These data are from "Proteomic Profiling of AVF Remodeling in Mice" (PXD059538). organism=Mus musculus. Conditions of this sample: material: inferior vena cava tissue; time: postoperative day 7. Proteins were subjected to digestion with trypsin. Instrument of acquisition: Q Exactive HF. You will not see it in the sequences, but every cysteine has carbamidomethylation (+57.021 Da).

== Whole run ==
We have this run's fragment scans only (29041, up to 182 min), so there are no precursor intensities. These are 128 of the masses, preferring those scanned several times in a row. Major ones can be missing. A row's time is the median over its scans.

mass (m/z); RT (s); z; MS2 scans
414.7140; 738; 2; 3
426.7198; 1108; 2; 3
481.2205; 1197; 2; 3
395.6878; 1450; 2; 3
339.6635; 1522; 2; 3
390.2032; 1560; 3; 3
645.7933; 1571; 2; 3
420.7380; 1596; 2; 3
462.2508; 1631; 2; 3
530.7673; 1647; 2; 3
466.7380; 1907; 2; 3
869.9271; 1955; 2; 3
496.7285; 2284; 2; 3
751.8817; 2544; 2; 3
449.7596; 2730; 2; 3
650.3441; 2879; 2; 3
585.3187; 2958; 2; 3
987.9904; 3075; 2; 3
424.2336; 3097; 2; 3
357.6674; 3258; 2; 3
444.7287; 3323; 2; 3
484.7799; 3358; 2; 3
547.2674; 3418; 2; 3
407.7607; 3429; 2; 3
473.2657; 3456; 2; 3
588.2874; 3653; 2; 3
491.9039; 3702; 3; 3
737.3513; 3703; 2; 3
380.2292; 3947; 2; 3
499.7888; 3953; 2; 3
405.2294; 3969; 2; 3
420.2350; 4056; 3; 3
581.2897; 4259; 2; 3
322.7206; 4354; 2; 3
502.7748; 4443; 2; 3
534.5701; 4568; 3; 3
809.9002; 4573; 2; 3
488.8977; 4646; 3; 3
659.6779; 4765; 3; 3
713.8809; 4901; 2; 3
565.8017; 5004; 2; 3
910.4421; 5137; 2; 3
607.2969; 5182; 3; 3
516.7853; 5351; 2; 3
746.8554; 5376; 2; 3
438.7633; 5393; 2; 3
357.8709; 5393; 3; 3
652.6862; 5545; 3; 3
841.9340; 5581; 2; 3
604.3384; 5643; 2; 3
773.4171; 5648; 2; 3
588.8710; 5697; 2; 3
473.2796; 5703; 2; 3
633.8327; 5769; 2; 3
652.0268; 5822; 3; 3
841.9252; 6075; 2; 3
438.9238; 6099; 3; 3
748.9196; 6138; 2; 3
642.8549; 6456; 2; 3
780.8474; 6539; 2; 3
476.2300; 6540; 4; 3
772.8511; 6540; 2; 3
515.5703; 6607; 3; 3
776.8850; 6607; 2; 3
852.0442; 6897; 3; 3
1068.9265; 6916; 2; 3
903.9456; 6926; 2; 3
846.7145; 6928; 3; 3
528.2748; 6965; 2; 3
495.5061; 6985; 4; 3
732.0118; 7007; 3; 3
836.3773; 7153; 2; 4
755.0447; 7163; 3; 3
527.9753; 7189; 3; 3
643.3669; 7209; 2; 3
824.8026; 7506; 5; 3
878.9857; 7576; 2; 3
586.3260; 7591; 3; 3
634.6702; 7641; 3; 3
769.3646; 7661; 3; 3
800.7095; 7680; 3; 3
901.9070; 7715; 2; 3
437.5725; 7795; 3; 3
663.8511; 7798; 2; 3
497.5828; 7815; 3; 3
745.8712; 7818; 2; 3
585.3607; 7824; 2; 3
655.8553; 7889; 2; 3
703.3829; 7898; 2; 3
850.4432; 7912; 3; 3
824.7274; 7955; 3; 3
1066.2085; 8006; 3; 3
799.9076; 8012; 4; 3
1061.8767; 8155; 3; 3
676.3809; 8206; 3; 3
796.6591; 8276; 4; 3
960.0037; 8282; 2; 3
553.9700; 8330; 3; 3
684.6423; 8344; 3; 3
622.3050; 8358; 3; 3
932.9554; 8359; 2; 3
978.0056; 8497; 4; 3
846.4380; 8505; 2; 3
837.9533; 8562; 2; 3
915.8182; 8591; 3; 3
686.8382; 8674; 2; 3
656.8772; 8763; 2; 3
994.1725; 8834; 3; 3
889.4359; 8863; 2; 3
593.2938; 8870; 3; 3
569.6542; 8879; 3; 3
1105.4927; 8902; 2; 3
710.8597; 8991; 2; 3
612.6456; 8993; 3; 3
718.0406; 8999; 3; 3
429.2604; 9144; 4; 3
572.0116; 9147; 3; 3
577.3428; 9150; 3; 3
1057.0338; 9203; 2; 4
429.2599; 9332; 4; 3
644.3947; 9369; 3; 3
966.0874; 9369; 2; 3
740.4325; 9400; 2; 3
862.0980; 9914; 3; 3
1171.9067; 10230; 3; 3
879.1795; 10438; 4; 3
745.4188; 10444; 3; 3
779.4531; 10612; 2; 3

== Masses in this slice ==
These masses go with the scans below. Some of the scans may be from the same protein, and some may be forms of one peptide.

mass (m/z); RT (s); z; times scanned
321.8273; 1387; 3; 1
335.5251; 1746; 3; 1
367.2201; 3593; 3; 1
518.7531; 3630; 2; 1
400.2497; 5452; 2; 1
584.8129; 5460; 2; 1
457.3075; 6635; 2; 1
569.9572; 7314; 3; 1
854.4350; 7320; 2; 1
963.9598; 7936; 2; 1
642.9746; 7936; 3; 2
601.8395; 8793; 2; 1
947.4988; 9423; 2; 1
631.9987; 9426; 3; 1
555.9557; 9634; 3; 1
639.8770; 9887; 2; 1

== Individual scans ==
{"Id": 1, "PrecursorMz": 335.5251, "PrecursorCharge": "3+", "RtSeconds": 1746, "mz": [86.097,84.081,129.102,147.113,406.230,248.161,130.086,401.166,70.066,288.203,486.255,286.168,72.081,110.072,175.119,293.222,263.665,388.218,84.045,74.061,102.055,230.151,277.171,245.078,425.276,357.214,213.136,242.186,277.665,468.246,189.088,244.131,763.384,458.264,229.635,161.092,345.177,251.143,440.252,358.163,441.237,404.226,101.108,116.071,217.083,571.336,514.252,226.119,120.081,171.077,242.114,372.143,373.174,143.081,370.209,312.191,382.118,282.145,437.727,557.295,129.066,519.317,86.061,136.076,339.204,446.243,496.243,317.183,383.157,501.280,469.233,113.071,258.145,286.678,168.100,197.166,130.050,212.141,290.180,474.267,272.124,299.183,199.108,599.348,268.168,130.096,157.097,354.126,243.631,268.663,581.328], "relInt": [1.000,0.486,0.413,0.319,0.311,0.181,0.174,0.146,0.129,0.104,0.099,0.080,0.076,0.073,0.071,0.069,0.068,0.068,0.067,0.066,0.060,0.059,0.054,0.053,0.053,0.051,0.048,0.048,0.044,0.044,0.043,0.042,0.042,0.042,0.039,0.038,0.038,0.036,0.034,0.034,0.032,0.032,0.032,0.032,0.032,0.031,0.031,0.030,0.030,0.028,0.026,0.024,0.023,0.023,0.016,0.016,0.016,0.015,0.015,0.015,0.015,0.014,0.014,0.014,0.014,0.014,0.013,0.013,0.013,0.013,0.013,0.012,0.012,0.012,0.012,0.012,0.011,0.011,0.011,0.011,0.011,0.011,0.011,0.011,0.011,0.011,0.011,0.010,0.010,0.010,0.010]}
Assignment: LKDELASTK
Est. probability: 99%
Runners-up: nothing close
Source protein: B-cell receptor-associated protein 31 (Bcap31, Q61335)
Labelled peaks: y1 = 147.113, y1++ = 74.061, y2 = 248.161, y3++ = 168.100, y4 = 406.230, y5 = 519.317, y7 = 763.384, y8++ = 446.243, b2 = 242.186, b3 = 357.214, b4 = 486.255, b4++ = 243.631, y1-H2O = 129.102, y1-NH3 = 130.086, y2-H2O = 230.151, y2-NH3++ = 116.071, y3-H2O = 317.183, y4-H2O = 388.218, y8-NH3++ = 437.727, b3-H2O = 339.204, b4-H2O = 468.246, b4-NH3 = 469.233, b5-H2O = 581.328, a4 = 458.264, int ST-CO = 161.092, int ST-H2O = 171.077, int ST = 189.088, int DE-CO = 217.083, int KD = 244.131, int DE = 245.078, int DEL = 358.163, int KDE = 373.174, Imm-E-H2O = 84.045, Imm-K-NH3 = 84.081, Imm-L/I = 86.097, Imm-K = 101.108, Imm-E = 102.055

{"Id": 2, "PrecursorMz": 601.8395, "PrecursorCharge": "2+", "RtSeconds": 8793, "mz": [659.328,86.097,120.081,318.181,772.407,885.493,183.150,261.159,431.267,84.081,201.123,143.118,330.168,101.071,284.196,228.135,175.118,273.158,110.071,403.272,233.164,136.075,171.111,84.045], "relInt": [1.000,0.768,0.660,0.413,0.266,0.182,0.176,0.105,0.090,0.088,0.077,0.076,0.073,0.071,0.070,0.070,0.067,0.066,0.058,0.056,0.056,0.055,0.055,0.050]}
Assignment: GLFLLPCLNR
Est. probability: 99%
Runners-up: nothing close
Source protein: a variant or close relative of Metalloreductase STEAP3 (Steap3, Q8CI59)
Labelled peaks: y1 = 175.118, y5 = 659.328, y5++ = 330.168, y6 = 772.407, y7 = 885.493, b2 = 171.111, b3 = 318.181, b4 = 431.267, a2 = 143.118, a4 = 403.272, int LN = 228.135, int LF-CO = 233.164, int LF = 261.159, Imm-L/I = 86.097, Imm-F = 120.081

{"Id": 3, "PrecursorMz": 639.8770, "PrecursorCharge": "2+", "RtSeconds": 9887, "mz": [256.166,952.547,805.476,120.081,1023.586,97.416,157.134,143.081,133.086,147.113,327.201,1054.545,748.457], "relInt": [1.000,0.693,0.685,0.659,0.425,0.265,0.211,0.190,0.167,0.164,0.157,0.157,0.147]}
Assignment: AALAFGFLDLLK
Est. probability: 99%
Runners-up: nothing close
Source protein: Integrator complex subunit 14 (Ints14, Q8R3P6)
Labelled peaks: y1 = 147.113, y6 = 748.457, y7 = 805.476, y8 = 952.547, y9 = 1023.586, b2 = 143.081, b3 = 256.166, b4 = 327.201, Imm-F = 120.081

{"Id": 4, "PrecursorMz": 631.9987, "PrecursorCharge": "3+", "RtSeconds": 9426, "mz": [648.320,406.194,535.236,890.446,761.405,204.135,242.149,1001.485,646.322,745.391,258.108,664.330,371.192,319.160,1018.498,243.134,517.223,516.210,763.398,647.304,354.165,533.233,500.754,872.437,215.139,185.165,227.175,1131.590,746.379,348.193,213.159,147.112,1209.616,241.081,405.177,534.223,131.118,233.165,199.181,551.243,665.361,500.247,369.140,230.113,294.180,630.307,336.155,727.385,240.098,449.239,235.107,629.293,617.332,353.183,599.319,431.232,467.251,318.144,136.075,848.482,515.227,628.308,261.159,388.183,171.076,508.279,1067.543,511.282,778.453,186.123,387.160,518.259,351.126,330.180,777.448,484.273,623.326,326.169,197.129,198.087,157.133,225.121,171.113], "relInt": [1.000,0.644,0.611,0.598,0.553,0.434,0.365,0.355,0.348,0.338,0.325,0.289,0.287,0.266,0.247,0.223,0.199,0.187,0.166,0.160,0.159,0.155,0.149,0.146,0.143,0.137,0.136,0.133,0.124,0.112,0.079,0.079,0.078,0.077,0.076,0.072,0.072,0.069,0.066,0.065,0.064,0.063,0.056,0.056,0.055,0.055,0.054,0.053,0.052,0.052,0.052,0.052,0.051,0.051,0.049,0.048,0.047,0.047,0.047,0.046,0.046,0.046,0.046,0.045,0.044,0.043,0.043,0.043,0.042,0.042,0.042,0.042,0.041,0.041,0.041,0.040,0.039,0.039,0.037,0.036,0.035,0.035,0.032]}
Assignment: QSTSFLVLQEILESDGK
Est. probability: 99%
Runners-up: nothing close
Source protein: PDZ and LIM domain protein 1 (Pdlim1, O70400)
Labelled peaks: y1 = 147.112, y2 = 204.135, y3 = 319.160, y4 = 406.194, y5 = 535.236, y6 = 648.320, y7 = 761.405, y8 = 890.446, y9 = 1018.498, y10 = 1131.590, b5 = 551.243, b6 = 664.330, b7 = 763.398, y2-H2O = 186.123, y4-H2O = 388.183, y5-H2O = 517.223, y6-H2O = 630.307, y8-H2O = 872.437, y9-NH3 = 1001.485, y9-H2O++ = 500.754, b2-H2O = 198.087, b5-H2O = 533.233, b5-NH3 = 534.223, b6-H2O = 646.322, b6-NH3 = 647.304, b7-H2O = 745.391, b7-NH3 = 746.379, int LV-CO = 185.165, int IL-CO = 199.181, int LV = 213.159, int EI-CO = 215.139, int EI-H2O = 225.121, int IL = 227.175, int QE-CO = 230.113, int FL-CO = 233.165, int SF = 235.107, int QE-H2O = 240.098, int LQ = 242.149, int EI = 243.134, int QE = 258.108, int FL = 261.159, int TSF-H2O = 318.144, int SFL-H2O = 330.180, int TSF = 336.155, int SFL = 348.193, int LQE-H2O = 353.183, int LQE = 371.192, int TSFL = 449.239, int LQEI = 484.273

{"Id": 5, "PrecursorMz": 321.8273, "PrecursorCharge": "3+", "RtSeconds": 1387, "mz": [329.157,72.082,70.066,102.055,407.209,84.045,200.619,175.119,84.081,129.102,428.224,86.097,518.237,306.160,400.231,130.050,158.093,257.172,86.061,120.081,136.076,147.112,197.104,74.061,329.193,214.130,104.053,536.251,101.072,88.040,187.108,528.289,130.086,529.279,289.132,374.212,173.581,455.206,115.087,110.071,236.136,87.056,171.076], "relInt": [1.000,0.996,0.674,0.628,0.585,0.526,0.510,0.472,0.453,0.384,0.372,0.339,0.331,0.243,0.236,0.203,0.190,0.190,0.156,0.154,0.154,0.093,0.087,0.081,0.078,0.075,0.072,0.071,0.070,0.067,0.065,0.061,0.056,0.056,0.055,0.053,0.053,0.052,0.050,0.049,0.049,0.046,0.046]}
Assignment: GRDVETMR
Est. probability: 99%
Runners-up: nothing close
Source protein: Importin subunit alpha-4 (Kpna3, O35344)
Labelled peaks: y1 = 175.119, y2 = 306.160, y3 = 407.209, y4 = 536.251, b2 = 214.130, b3 = 329.157, b4 = 428.224, y1-NH3 = 158.093, y2-NH3 = 289.132, y4-H2O = 518.237, b2-NH3 = 197.104, a4 = 400.231, Imm-V = 72.082, Imm-T = 74.061, Imm-E-H2O = 84.045, Imm-D = 88.040, Imm-E = 102.055, Imm-M = 104.053

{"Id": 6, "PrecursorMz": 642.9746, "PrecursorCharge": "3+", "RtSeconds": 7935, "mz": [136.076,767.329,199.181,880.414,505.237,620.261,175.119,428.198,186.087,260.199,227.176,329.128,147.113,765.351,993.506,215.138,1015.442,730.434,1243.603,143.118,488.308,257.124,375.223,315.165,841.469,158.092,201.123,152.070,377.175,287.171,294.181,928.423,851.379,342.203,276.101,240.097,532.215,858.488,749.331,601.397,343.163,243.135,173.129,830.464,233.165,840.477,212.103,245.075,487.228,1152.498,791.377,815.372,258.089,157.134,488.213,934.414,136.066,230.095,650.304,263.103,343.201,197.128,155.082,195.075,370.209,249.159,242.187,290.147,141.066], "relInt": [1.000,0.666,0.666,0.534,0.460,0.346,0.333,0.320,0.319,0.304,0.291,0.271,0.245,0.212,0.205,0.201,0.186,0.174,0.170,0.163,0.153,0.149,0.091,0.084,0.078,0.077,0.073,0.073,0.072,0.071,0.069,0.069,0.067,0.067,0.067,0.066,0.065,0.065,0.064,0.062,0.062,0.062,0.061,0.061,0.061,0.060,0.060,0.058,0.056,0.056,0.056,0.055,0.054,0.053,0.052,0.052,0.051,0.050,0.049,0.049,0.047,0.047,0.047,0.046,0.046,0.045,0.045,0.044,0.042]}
Assignment: NAAPCAVSYLLFDQSDR
Est. probability: 99%
Runners-up: nothing close
Source protein: Cartilage-associated protein (Crtap, Q9CYD3)
Labelled peaks: y1 = 175.119, y2 = 290.147, y3 = 377.175, y4 = 505.237, y5 = 620.261, y6 = 767.329, y7 = 880.414, y8 = 993.506, y10 = 1243.603, b2 = 186.087, b3 = 257.124, b9 = 934.414, y4-H2O = 487.228, y4-NH3 = 488.213, y6-H2O = 749.331, b3-NH3 = 240.097, a2 = 158.092, int LL-CO = 199.181, int LL = 227.176, int PC-CO = 230.095, int PC = 258.089, int FD = 263.103, int APC = 329.128, int PCAV = 428.198, Imm-Y = 136.076

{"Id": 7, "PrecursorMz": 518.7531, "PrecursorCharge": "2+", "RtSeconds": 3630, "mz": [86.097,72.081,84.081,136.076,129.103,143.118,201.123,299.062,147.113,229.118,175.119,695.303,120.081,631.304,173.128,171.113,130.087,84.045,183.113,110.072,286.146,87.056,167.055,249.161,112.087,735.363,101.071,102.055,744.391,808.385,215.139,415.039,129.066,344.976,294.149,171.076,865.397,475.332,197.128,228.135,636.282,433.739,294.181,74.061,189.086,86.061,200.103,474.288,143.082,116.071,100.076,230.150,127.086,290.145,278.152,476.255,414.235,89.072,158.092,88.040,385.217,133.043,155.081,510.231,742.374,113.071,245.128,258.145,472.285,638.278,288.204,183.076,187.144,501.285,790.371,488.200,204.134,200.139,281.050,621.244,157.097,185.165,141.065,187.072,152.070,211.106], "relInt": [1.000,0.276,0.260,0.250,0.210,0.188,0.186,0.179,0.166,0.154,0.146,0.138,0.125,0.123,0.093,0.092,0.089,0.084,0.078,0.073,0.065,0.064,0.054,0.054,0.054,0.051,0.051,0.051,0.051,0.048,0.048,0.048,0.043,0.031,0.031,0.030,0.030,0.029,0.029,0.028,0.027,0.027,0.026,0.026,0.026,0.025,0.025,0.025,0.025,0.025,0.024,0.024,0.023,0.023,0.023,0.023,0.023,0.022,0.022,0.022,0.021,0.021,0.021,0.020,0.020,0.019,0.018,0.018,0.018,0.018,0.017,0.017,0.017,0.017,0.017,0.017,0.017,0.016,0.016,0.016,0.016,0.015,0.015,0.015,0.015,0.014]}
Assignment: LDIGNTEM[Oxidation]K
Est. probability: 99%
Runners-up: nothing close
Source protein: B-cell receptor-associated protein 31 (Bcap31, Q61335)
Labelled peaks: y1 = 147.113, y2 = 294.149, y5 = 638.278, y6 = 695.303, y7 = 808.385, b2 = 229.118, y1-H2O = 129.103, y1-NH3 = 130.087, y2-CH4SO = 230.150, y6-CH4SO = 631.304, y7-CH4SO = 744.391, y7-H2O = 790.371, b2-H2O = 211.106, a2 = 201.123, Imm-T = 74.061, Imm-E-H2O = 84.045, Imm-K-NH3 = 84.081, Imm-L/I = 86.097, Imm-N = 87.056, Imm-D = 88.040, Imm-E = 102.055

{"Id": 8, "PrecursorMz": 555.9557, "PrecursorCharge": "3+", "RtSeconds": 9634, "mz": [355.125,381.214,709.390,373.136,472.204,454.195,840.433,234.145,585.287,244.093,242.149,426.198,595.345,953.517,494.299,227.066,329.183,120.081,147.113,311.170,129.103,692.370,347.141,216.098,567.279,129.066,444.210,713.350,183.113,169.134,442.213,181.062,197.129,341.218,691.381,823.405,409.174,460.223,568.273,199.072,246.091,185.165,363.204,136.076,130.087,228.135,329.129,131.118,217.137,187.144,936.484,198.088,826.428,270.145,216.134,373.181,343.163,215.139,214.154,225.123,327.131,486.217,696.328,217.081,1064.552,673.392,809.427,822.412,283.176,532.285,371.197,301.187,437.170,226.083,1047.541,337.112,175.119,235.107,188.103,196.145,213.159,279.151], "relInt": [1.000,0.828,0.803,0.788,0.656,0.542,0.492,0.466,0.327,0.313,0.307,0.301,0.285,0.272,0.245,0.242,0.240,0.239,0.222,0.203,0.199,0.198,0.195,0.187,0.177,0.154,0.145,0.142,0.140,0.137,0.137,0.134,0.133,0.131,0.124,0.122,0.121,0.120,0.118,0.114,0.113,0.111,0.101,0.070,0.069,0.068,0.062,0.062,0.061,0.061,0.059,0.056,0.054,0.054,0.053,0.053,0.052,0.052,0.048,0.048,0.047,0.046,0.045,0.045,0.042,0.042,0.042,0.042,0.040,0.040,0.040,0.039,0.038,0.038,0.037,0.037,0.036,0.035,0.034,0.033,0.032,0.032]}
Assignment: EDQVIQLMNTIFSK
Est. probability: 99%
Runners-up: nothing close
Source protein: Dolichyl-diphosphooligosaccharide--protein glycosyltransferase subunit 2 (Rpn2, Q9DBG6)
Labelled peaks: y1 = 147.113, y2 = 234.145, y3 = 381.214, y4 = 494.299, y5 = 595.345, y6 = 709.390, y7 = 840.433, y8 = 953.517, b3 = 373.136, b4 = 472.204, b5 = 585.287, b6 = 713.350, b7 = 826.428, y1-H2O = 129.103, y1-NH3 = 130.087, y2-H2O = 216.134, y3-H2O = 363.204, y6-H2O = 691.381, y7-H2O = 822.412, y7-NH3 = 823.405, y8-NH3 = 936.484, y9-NH3 = 1064.552, y9-H2O++ = 532.285, b2-H2O = 227.066, b3-H2O = 355.125, b4-H2O = 454.195, b5-H2O = 567.279, b6-NH3 = 696.328, a2 = 217.081, a4 = 444.210, int VI-CO = 185.165, int TI-CO = 187.144, int NT-CO = 188.103, int TI-H2O = 197.129, int NT-H2O = 198.088, int VI = 213.159, int IQ-CO = 214.154, int TI = 215.139, int NT = 216.098, int QV = 228.135, int FS = 235.107, int IQ = 242.149, int DQ = 244.093, int MN = 246.091, int NTI-H2O = 311.170, int MNT-H2O = 329.129, int NTI = 329.183, int QVI = 341.218, int DQV = 343.163, int MNT = 347.141, int LMNT = 460.223, Imm-F = 120.081

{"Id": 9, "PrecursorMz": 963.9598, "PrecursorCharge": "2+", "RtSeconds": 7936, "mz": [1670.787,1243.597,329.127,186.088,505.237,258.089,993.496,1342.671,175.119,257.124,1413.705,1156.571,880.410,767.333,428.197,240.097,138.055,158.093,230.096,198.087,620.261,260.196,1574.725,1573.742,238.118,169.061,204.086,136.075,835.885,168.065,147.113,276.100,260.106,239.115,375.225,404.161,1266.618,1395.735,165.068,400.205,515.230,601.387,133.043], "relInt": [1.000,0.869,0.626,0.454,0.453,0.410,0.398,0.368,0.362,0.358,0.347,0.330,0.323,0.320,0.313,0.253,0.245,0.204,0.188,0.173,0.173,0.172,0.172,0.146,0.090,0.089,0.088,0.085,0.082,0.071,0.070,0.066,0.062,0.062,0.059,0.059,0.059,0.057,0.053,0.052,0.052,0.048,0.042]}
Same neutral mass as scan 6, in a different charge state and at about the same time. Shared peaks include scan 6's b3, y1, y4, y5, y6, y7, y8 and y10.
Assignment: NAAPCAVSYLLFDQSDR
Est. probability: 90%
Runners-up: nothing close
Source protein: Cartilage-associated protein (Crtap, Q9CYD3)
Labelled peaks: y1 = 175.119, y4 = 505.237, y5 = 620.261, y6 = 767.333, y7 = 880.410, y8 = 993.496, y9 = 1156.571, y10 = 1243.597, y11 = 1342.671, y12 = 1413.705, y13 = 1573.742, y14 = 1670.787, b2 = 186.088, b3 = 257.124, b2-NH3 = 169.061, b3-H2O = 239.115, b3-NH3 = 240.097, a2 = 158.093, int PC-CO = 230.096, int PC = 258.089, int APC = 329.127, int PCAV = 428.197, int PCAVS = 515.230, Imm-C(cam) = 133.043, Imm-Y = 136.075

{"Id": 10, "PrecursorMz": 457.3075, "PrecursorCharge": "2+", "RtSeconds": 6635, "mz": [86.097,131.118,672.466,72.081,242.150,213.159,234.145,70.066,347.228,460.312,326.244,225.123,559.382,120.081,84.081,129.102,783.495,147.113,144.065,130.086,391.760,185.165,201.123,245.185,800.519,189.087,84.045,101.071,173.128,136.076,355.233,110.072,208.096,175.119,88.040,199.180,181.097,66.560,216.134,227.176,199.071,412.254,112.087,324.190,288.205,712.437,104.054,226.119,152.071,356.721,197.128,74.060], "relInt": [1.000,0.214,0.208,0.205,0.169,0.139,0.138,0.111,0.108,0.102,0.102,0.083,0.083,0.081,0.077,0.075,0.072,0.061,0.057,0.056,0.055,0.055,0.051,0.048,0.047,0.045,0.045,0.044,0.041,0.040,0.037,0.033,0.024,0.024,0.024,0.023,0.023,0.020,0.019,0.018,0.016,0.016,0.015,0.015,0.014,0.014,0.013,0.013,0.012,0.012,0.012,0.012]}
Assignment: LQLVLLSK
Est. probability: 99%
Runners-up: nothing close
Source protein: Protein O-glucosyltransferase 3 (Poglut3, G5E897)
Labelled peaks: y1 = 147.113, y2 = 234.145, y3 = 347.228, y4 = 460.312, y5 = 559.382, y6 = 672.466, y7 = 800.519, b2 = 242.150, b3 = 355.233, y1-H2O = 129.102, y1-NH3 = 130.086, y2-H2O = 216.134, y7-NH3 = 783.495, y7-H2O++ = 391.760, b2-NH3 = 225.123, int LS-CO = 173.128, int LV-CO = 185.165, int LL-CO = 199.180, int LS = 201.123, int LV = 213.159, int LL = 227.176, int LVL = 326.244, Imm-V = 72.081, Imm-Q-NH3 = 84.045, Imm-K-NH3 = 84.081, Imm-L/I = 86.097, Imm-Q = 101.071

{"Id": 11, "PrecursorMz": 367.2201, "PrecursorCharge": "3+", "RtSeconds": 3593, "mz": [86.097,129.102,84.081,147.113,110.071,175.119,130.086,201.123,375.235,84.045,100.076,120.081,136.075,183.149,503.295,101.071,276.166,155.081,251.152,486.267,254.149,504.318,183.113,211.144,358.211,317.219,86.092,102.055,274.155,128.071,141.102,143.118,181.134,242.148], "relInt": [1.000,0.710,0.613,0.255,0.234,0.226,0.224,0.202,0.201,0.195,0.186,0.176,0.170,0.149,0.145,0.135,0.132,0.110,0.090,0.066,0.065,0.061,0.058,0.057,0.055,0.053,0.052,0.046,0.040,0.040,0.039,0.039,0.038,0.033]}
Assignment: no reliable match

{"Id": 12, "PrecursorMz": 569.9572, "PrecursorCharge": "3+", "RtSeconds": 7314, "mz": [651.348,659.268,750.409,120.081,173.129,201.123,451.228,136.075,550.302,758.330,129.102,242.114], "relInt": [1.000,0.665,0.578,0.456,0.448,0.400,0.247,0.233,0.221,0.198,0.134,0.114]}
Assignment: VTPPEGYDVVTVFRE
Est. probability: 90%
Runners-up: nothing close
Source protein: PDZ and LIM domain protein 1 (Pdlim1, O70400)
Labelled peaks: y3 = 451.228, y4 = 550.302, y5 = 651.348, y6 = 750.409, b2 = 201.123, a2 = 173.129, int PPEGYD = 659.268, Imm-F = 120.081, Imm-Y = 136.075

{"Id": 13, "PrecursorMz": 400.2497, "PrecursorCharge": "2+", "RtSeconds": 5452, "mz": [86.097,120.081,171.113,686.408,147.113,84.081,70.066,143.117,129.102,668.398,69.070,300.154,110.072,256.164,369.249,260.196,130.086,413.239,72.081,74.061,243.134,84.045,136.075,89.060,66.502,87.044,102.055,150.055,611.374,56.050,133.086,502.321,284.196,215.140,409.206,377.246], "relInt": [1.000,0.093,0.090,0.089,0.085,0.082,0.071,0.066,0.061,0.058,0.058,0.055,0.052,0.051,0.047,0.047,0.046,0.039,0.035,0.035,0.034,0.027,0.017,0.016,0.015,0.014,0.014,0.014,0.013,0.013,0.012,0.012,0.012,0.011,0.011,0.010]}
Assignment: not identified

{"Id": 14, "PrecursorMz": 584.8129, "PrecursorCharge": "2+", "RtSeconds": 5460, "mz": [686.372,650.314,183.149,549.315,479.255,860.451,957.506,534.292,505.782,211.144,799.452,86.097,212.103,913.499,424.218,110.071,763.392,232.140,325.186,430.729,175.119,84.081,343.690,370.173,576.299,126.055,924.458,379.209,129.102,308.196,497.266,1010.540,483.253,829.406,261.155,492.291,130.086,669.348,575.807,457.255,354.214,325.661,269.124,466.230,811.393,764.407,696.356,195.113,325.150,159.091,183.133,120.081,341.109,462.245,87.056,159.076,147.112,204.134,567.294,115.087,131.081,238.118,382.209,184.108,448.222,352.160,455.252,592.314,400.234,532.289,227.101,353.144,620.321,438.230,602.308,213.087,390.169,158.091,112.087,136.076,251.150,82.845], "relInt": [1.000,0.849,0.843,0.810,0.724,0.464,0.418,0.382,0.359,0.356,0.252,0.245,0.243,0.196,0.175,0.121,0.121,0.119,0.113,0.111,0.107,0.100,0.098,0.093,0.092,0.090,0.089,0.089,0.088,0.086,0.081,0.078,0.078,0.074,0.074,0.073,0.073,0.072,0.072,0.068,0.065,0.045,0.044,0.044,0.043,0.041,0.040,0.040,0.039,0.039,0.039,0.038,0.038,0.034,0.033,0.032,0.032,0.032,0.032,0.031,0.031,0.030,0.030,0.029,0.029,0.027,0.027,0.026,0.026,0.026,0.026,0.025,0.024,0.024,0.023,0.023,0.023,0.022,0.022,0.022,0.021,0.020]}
Assignment: TGPNLHGLFGR
Est. probability: 99%
Runners-up: nothing close
Source protein: Cytochrome c, somatic (Cycs, P62897)
Labelled peaks: y1 = 175.119, y2 = 232.140, y3 = 379.209, y4 = 492.291, y5 = 549.315, y6 = 686.372, y6++ = 343.690, y7 = 799.452, y7++ = 400.234, y8 = 913.499, y8++ = 457.255, y9 = 1010.540, y9++ = 505.782, y10++ = 534.292, b2 = 159.076, b4 = 370.173, b5 = 483.253, b6 = 620.321, y1-NH3 = 158.091, y5-NH3 = 532.289, y6-NH3 = 669.348, y9-NH3++ = 497.266, b3-H2O = 238.118, b4-H2O = 352.160, b4-NH3 = 353.144, b5-NH3 = 466.230, b6-H2O = 602.308, a2 = 131.081, prec-H2O++ = 575.807, prec-NH3++ = 576.299, int PN-CO = 184.108, int PN = 212.103, int LH = 251.150, int GPN = 269.124, int PNL = 325.186, int GPNL = 382.209, int PNLH = 462.245, Imm-L/I = 86.097, Imm-N = 87.056, Imm-H = 110.071, Imm-R-NH3 = 112.087, Imm-F = 120.081

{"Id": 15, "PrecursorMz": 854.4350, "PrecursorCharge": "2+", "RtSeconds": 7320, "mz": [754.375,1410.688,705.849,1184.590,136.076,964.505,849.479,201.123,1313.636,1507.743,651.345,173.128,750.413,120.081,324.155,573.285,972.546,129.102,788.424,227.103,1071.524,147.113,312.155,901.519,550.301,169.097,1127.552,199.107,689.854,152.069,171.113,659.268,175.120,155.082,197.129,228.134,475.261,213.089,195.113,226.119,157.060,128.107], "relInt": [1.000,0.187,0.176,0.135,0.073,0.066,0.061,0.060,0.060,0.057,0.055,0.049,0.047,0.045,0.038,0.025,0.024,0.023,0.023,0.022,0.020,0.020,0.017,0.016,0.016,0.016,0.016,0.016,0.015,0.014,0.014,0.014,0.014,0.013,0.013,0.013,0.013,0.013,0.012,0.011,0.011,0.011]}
The same neutral mass as scan 12, at another charge and at about the same time. The peaks in common include that scan's b2, y4, y5 and y6.
Assignment: VTPPEGYDVVTVFRE
Est. probability: 99%
Runners-up: nothing close
Source protein: PDZ and LIM domain protein 1 (Pdlim1, O70400)
Labelled peaks: y4 = 550.301, y5 = 651.345, y6 = 750.413, y7 = 849.479, y8 = 964.505, y10 = 1184.590, y11 = 1313.636, y12 = 1410.688, y12++ = 705.849, y13 = 1507.743, y13++ = 754.375, b2 = 201.123, a2 = 173.128, int TP-CO = 171.113, int PP = 195.113, int TP = 199.107, int PE = 227.103, int PPE = 324.155, int PPEGYD = 659.268, Imm-F = 120.081, Imm-Y = 136.076

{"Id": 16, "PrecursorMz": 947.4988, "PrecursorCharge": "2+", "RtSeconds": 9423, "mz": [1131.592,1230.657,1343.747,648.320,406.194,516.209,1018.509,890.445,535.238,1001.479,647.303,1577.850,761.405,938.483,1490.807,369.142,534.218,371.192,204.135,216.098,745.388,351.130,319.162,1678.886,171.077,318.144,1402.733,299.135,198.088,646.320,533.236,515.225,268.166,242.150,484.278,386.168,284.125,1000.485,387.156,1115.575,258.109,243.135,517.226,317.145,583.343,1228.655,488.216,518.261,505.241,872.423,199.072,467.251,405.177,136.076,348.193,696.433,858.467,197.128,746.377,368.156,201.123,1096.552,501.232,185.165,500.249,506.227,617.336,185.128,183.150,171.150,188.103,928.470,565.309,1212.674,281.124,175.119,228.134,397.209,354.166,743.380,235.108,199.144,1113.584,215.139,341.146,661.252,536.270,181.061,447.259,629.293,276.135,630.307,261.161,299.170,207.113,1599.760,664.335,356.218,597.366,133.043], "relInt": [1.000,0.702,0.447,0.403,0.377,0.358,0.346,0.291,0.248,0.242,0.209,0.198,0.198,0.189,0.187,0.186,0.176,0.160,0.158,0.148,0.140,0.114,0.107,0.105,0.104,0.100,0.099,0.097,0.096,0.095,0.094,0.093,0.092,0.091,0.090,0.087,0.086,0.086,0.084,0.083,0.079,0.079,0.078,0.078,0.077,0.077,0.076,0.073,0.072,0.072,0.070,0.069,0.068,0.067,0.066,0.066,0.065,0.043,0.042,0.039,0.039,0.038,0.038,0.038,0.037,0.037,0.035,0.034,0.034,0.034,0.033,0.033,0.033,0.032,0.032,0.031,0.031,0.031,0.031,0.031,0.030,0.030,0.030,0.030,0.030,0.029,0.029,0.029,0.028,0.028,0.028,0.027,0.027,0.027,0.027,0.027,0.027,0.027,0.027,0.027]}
The same neutral mass as scan 4, in a different charge state and at about the same time. Shared peaks include that scan's y3, y4, y5, y6, y7, y8, y9 and y10.
Assignment: QSTSFLVLQEILESDGK
Est. probability: 90%
Runners-up: nothing close
Source protein: PDZ and LIM domain protein 1 (Pdlim1, O70400)
Labelled peaks: y2 = 204.135, y3 = 319.162, y4 = 406.194, y5 = 535.238, y6 = 648.320, y7 = 761.405, y8 = 890.445, y9 = 1018.509, y10 = 1131.592, y11 = 1230.657, y12 = 1343.747, y13 = 1490.807, y14 = 1577.850, y15 = 1678.886, b2 = 216.098, b3 = 317.145, b6 = 664.335, y5-H2O = 517.226, y6-H2O = 630.307, y9-H2O = 1000.485, y9-NH3 = 1001.479, y10-H2O = 1113.584, b2-H2O = 198.088, b2-NH3 = 199.072, b3-H2O = 299.135, b4-H2O = 386.168, b4-NH3 = 387.156, b5-H2O = 533.236, b5-NH3 = 534.218, b6-H2O = 646.320, b6-NH3 = 647.303, b7-H2O = 745.388, b7-NH3 = 746.377, b8-H2O = 858.467, b10-H2O = 1115.575, b11-H2O = 1228.655, a2 = 188.103, prec-H2O++ = 938.483, int SF-CO = 207.113, int EI-CO = 215.139, int SF = 235.108, int LQ = 242.150, int EI = 243.135, int QE = 258.109, int FL = 261.161, int SFL = 348.193, int EIL = 356.218, int LQE = 371.192, int SFLV = 447.259, int LQEI = 484.278

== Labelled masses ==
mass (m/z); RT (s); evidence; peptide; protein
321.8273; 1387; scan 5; GRDVETMR; Kpna3
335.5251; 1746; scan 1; LKDELASTK; Bcap31
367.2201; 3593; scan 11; unlabelled; -
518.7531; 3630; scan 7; LDIGNTEM[Oxidation]K; Bcap31
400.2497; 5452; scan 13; unlabelled; -
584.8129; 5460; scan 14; TGPNLHGLFGR; Cycs
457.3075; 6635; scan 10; LQLVLLSK; Poglut3
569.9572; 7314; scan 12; VTPPEGYDVVTVFRE; Pdlim1
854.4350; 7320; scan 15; VTPPEGYDVVTVFRE; Pdlim1
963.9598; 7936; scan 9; NAAPCAVSYLLFDQSDR; Crtap
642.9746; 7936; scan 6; NAAPCAVSYLLFDQSDR; Crtap
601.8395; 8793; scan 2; GLFLLPCLNR; a variant or close relative of Steap3
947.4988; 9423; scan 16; QSTSFLVLQEILESDGK; Pdlim1
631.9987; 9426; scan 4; QSTSFLVLQEILESDGK; Pdlim1
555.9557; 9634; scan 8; EDQVIQLMNTIFSK; Rpn2
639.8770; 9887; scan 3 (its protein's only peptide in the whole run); AALAFGFLDLLK; Ints14 (rests on one peptide)

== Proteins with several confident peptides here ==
- Scans 1 and 7: 2 peptides of B-cell receptor-associated protein 31 (Bcap31, Q61335). These scans cover residues 168-176 and 190-198 of its 245 residues.
- Scans 4, 12, 15 and 16: 2 peptides of PDZ and LIM domain protein 1 (Pdlim1, O70400). These scans cover residues 210-226 and 313-327 of its 327 residues.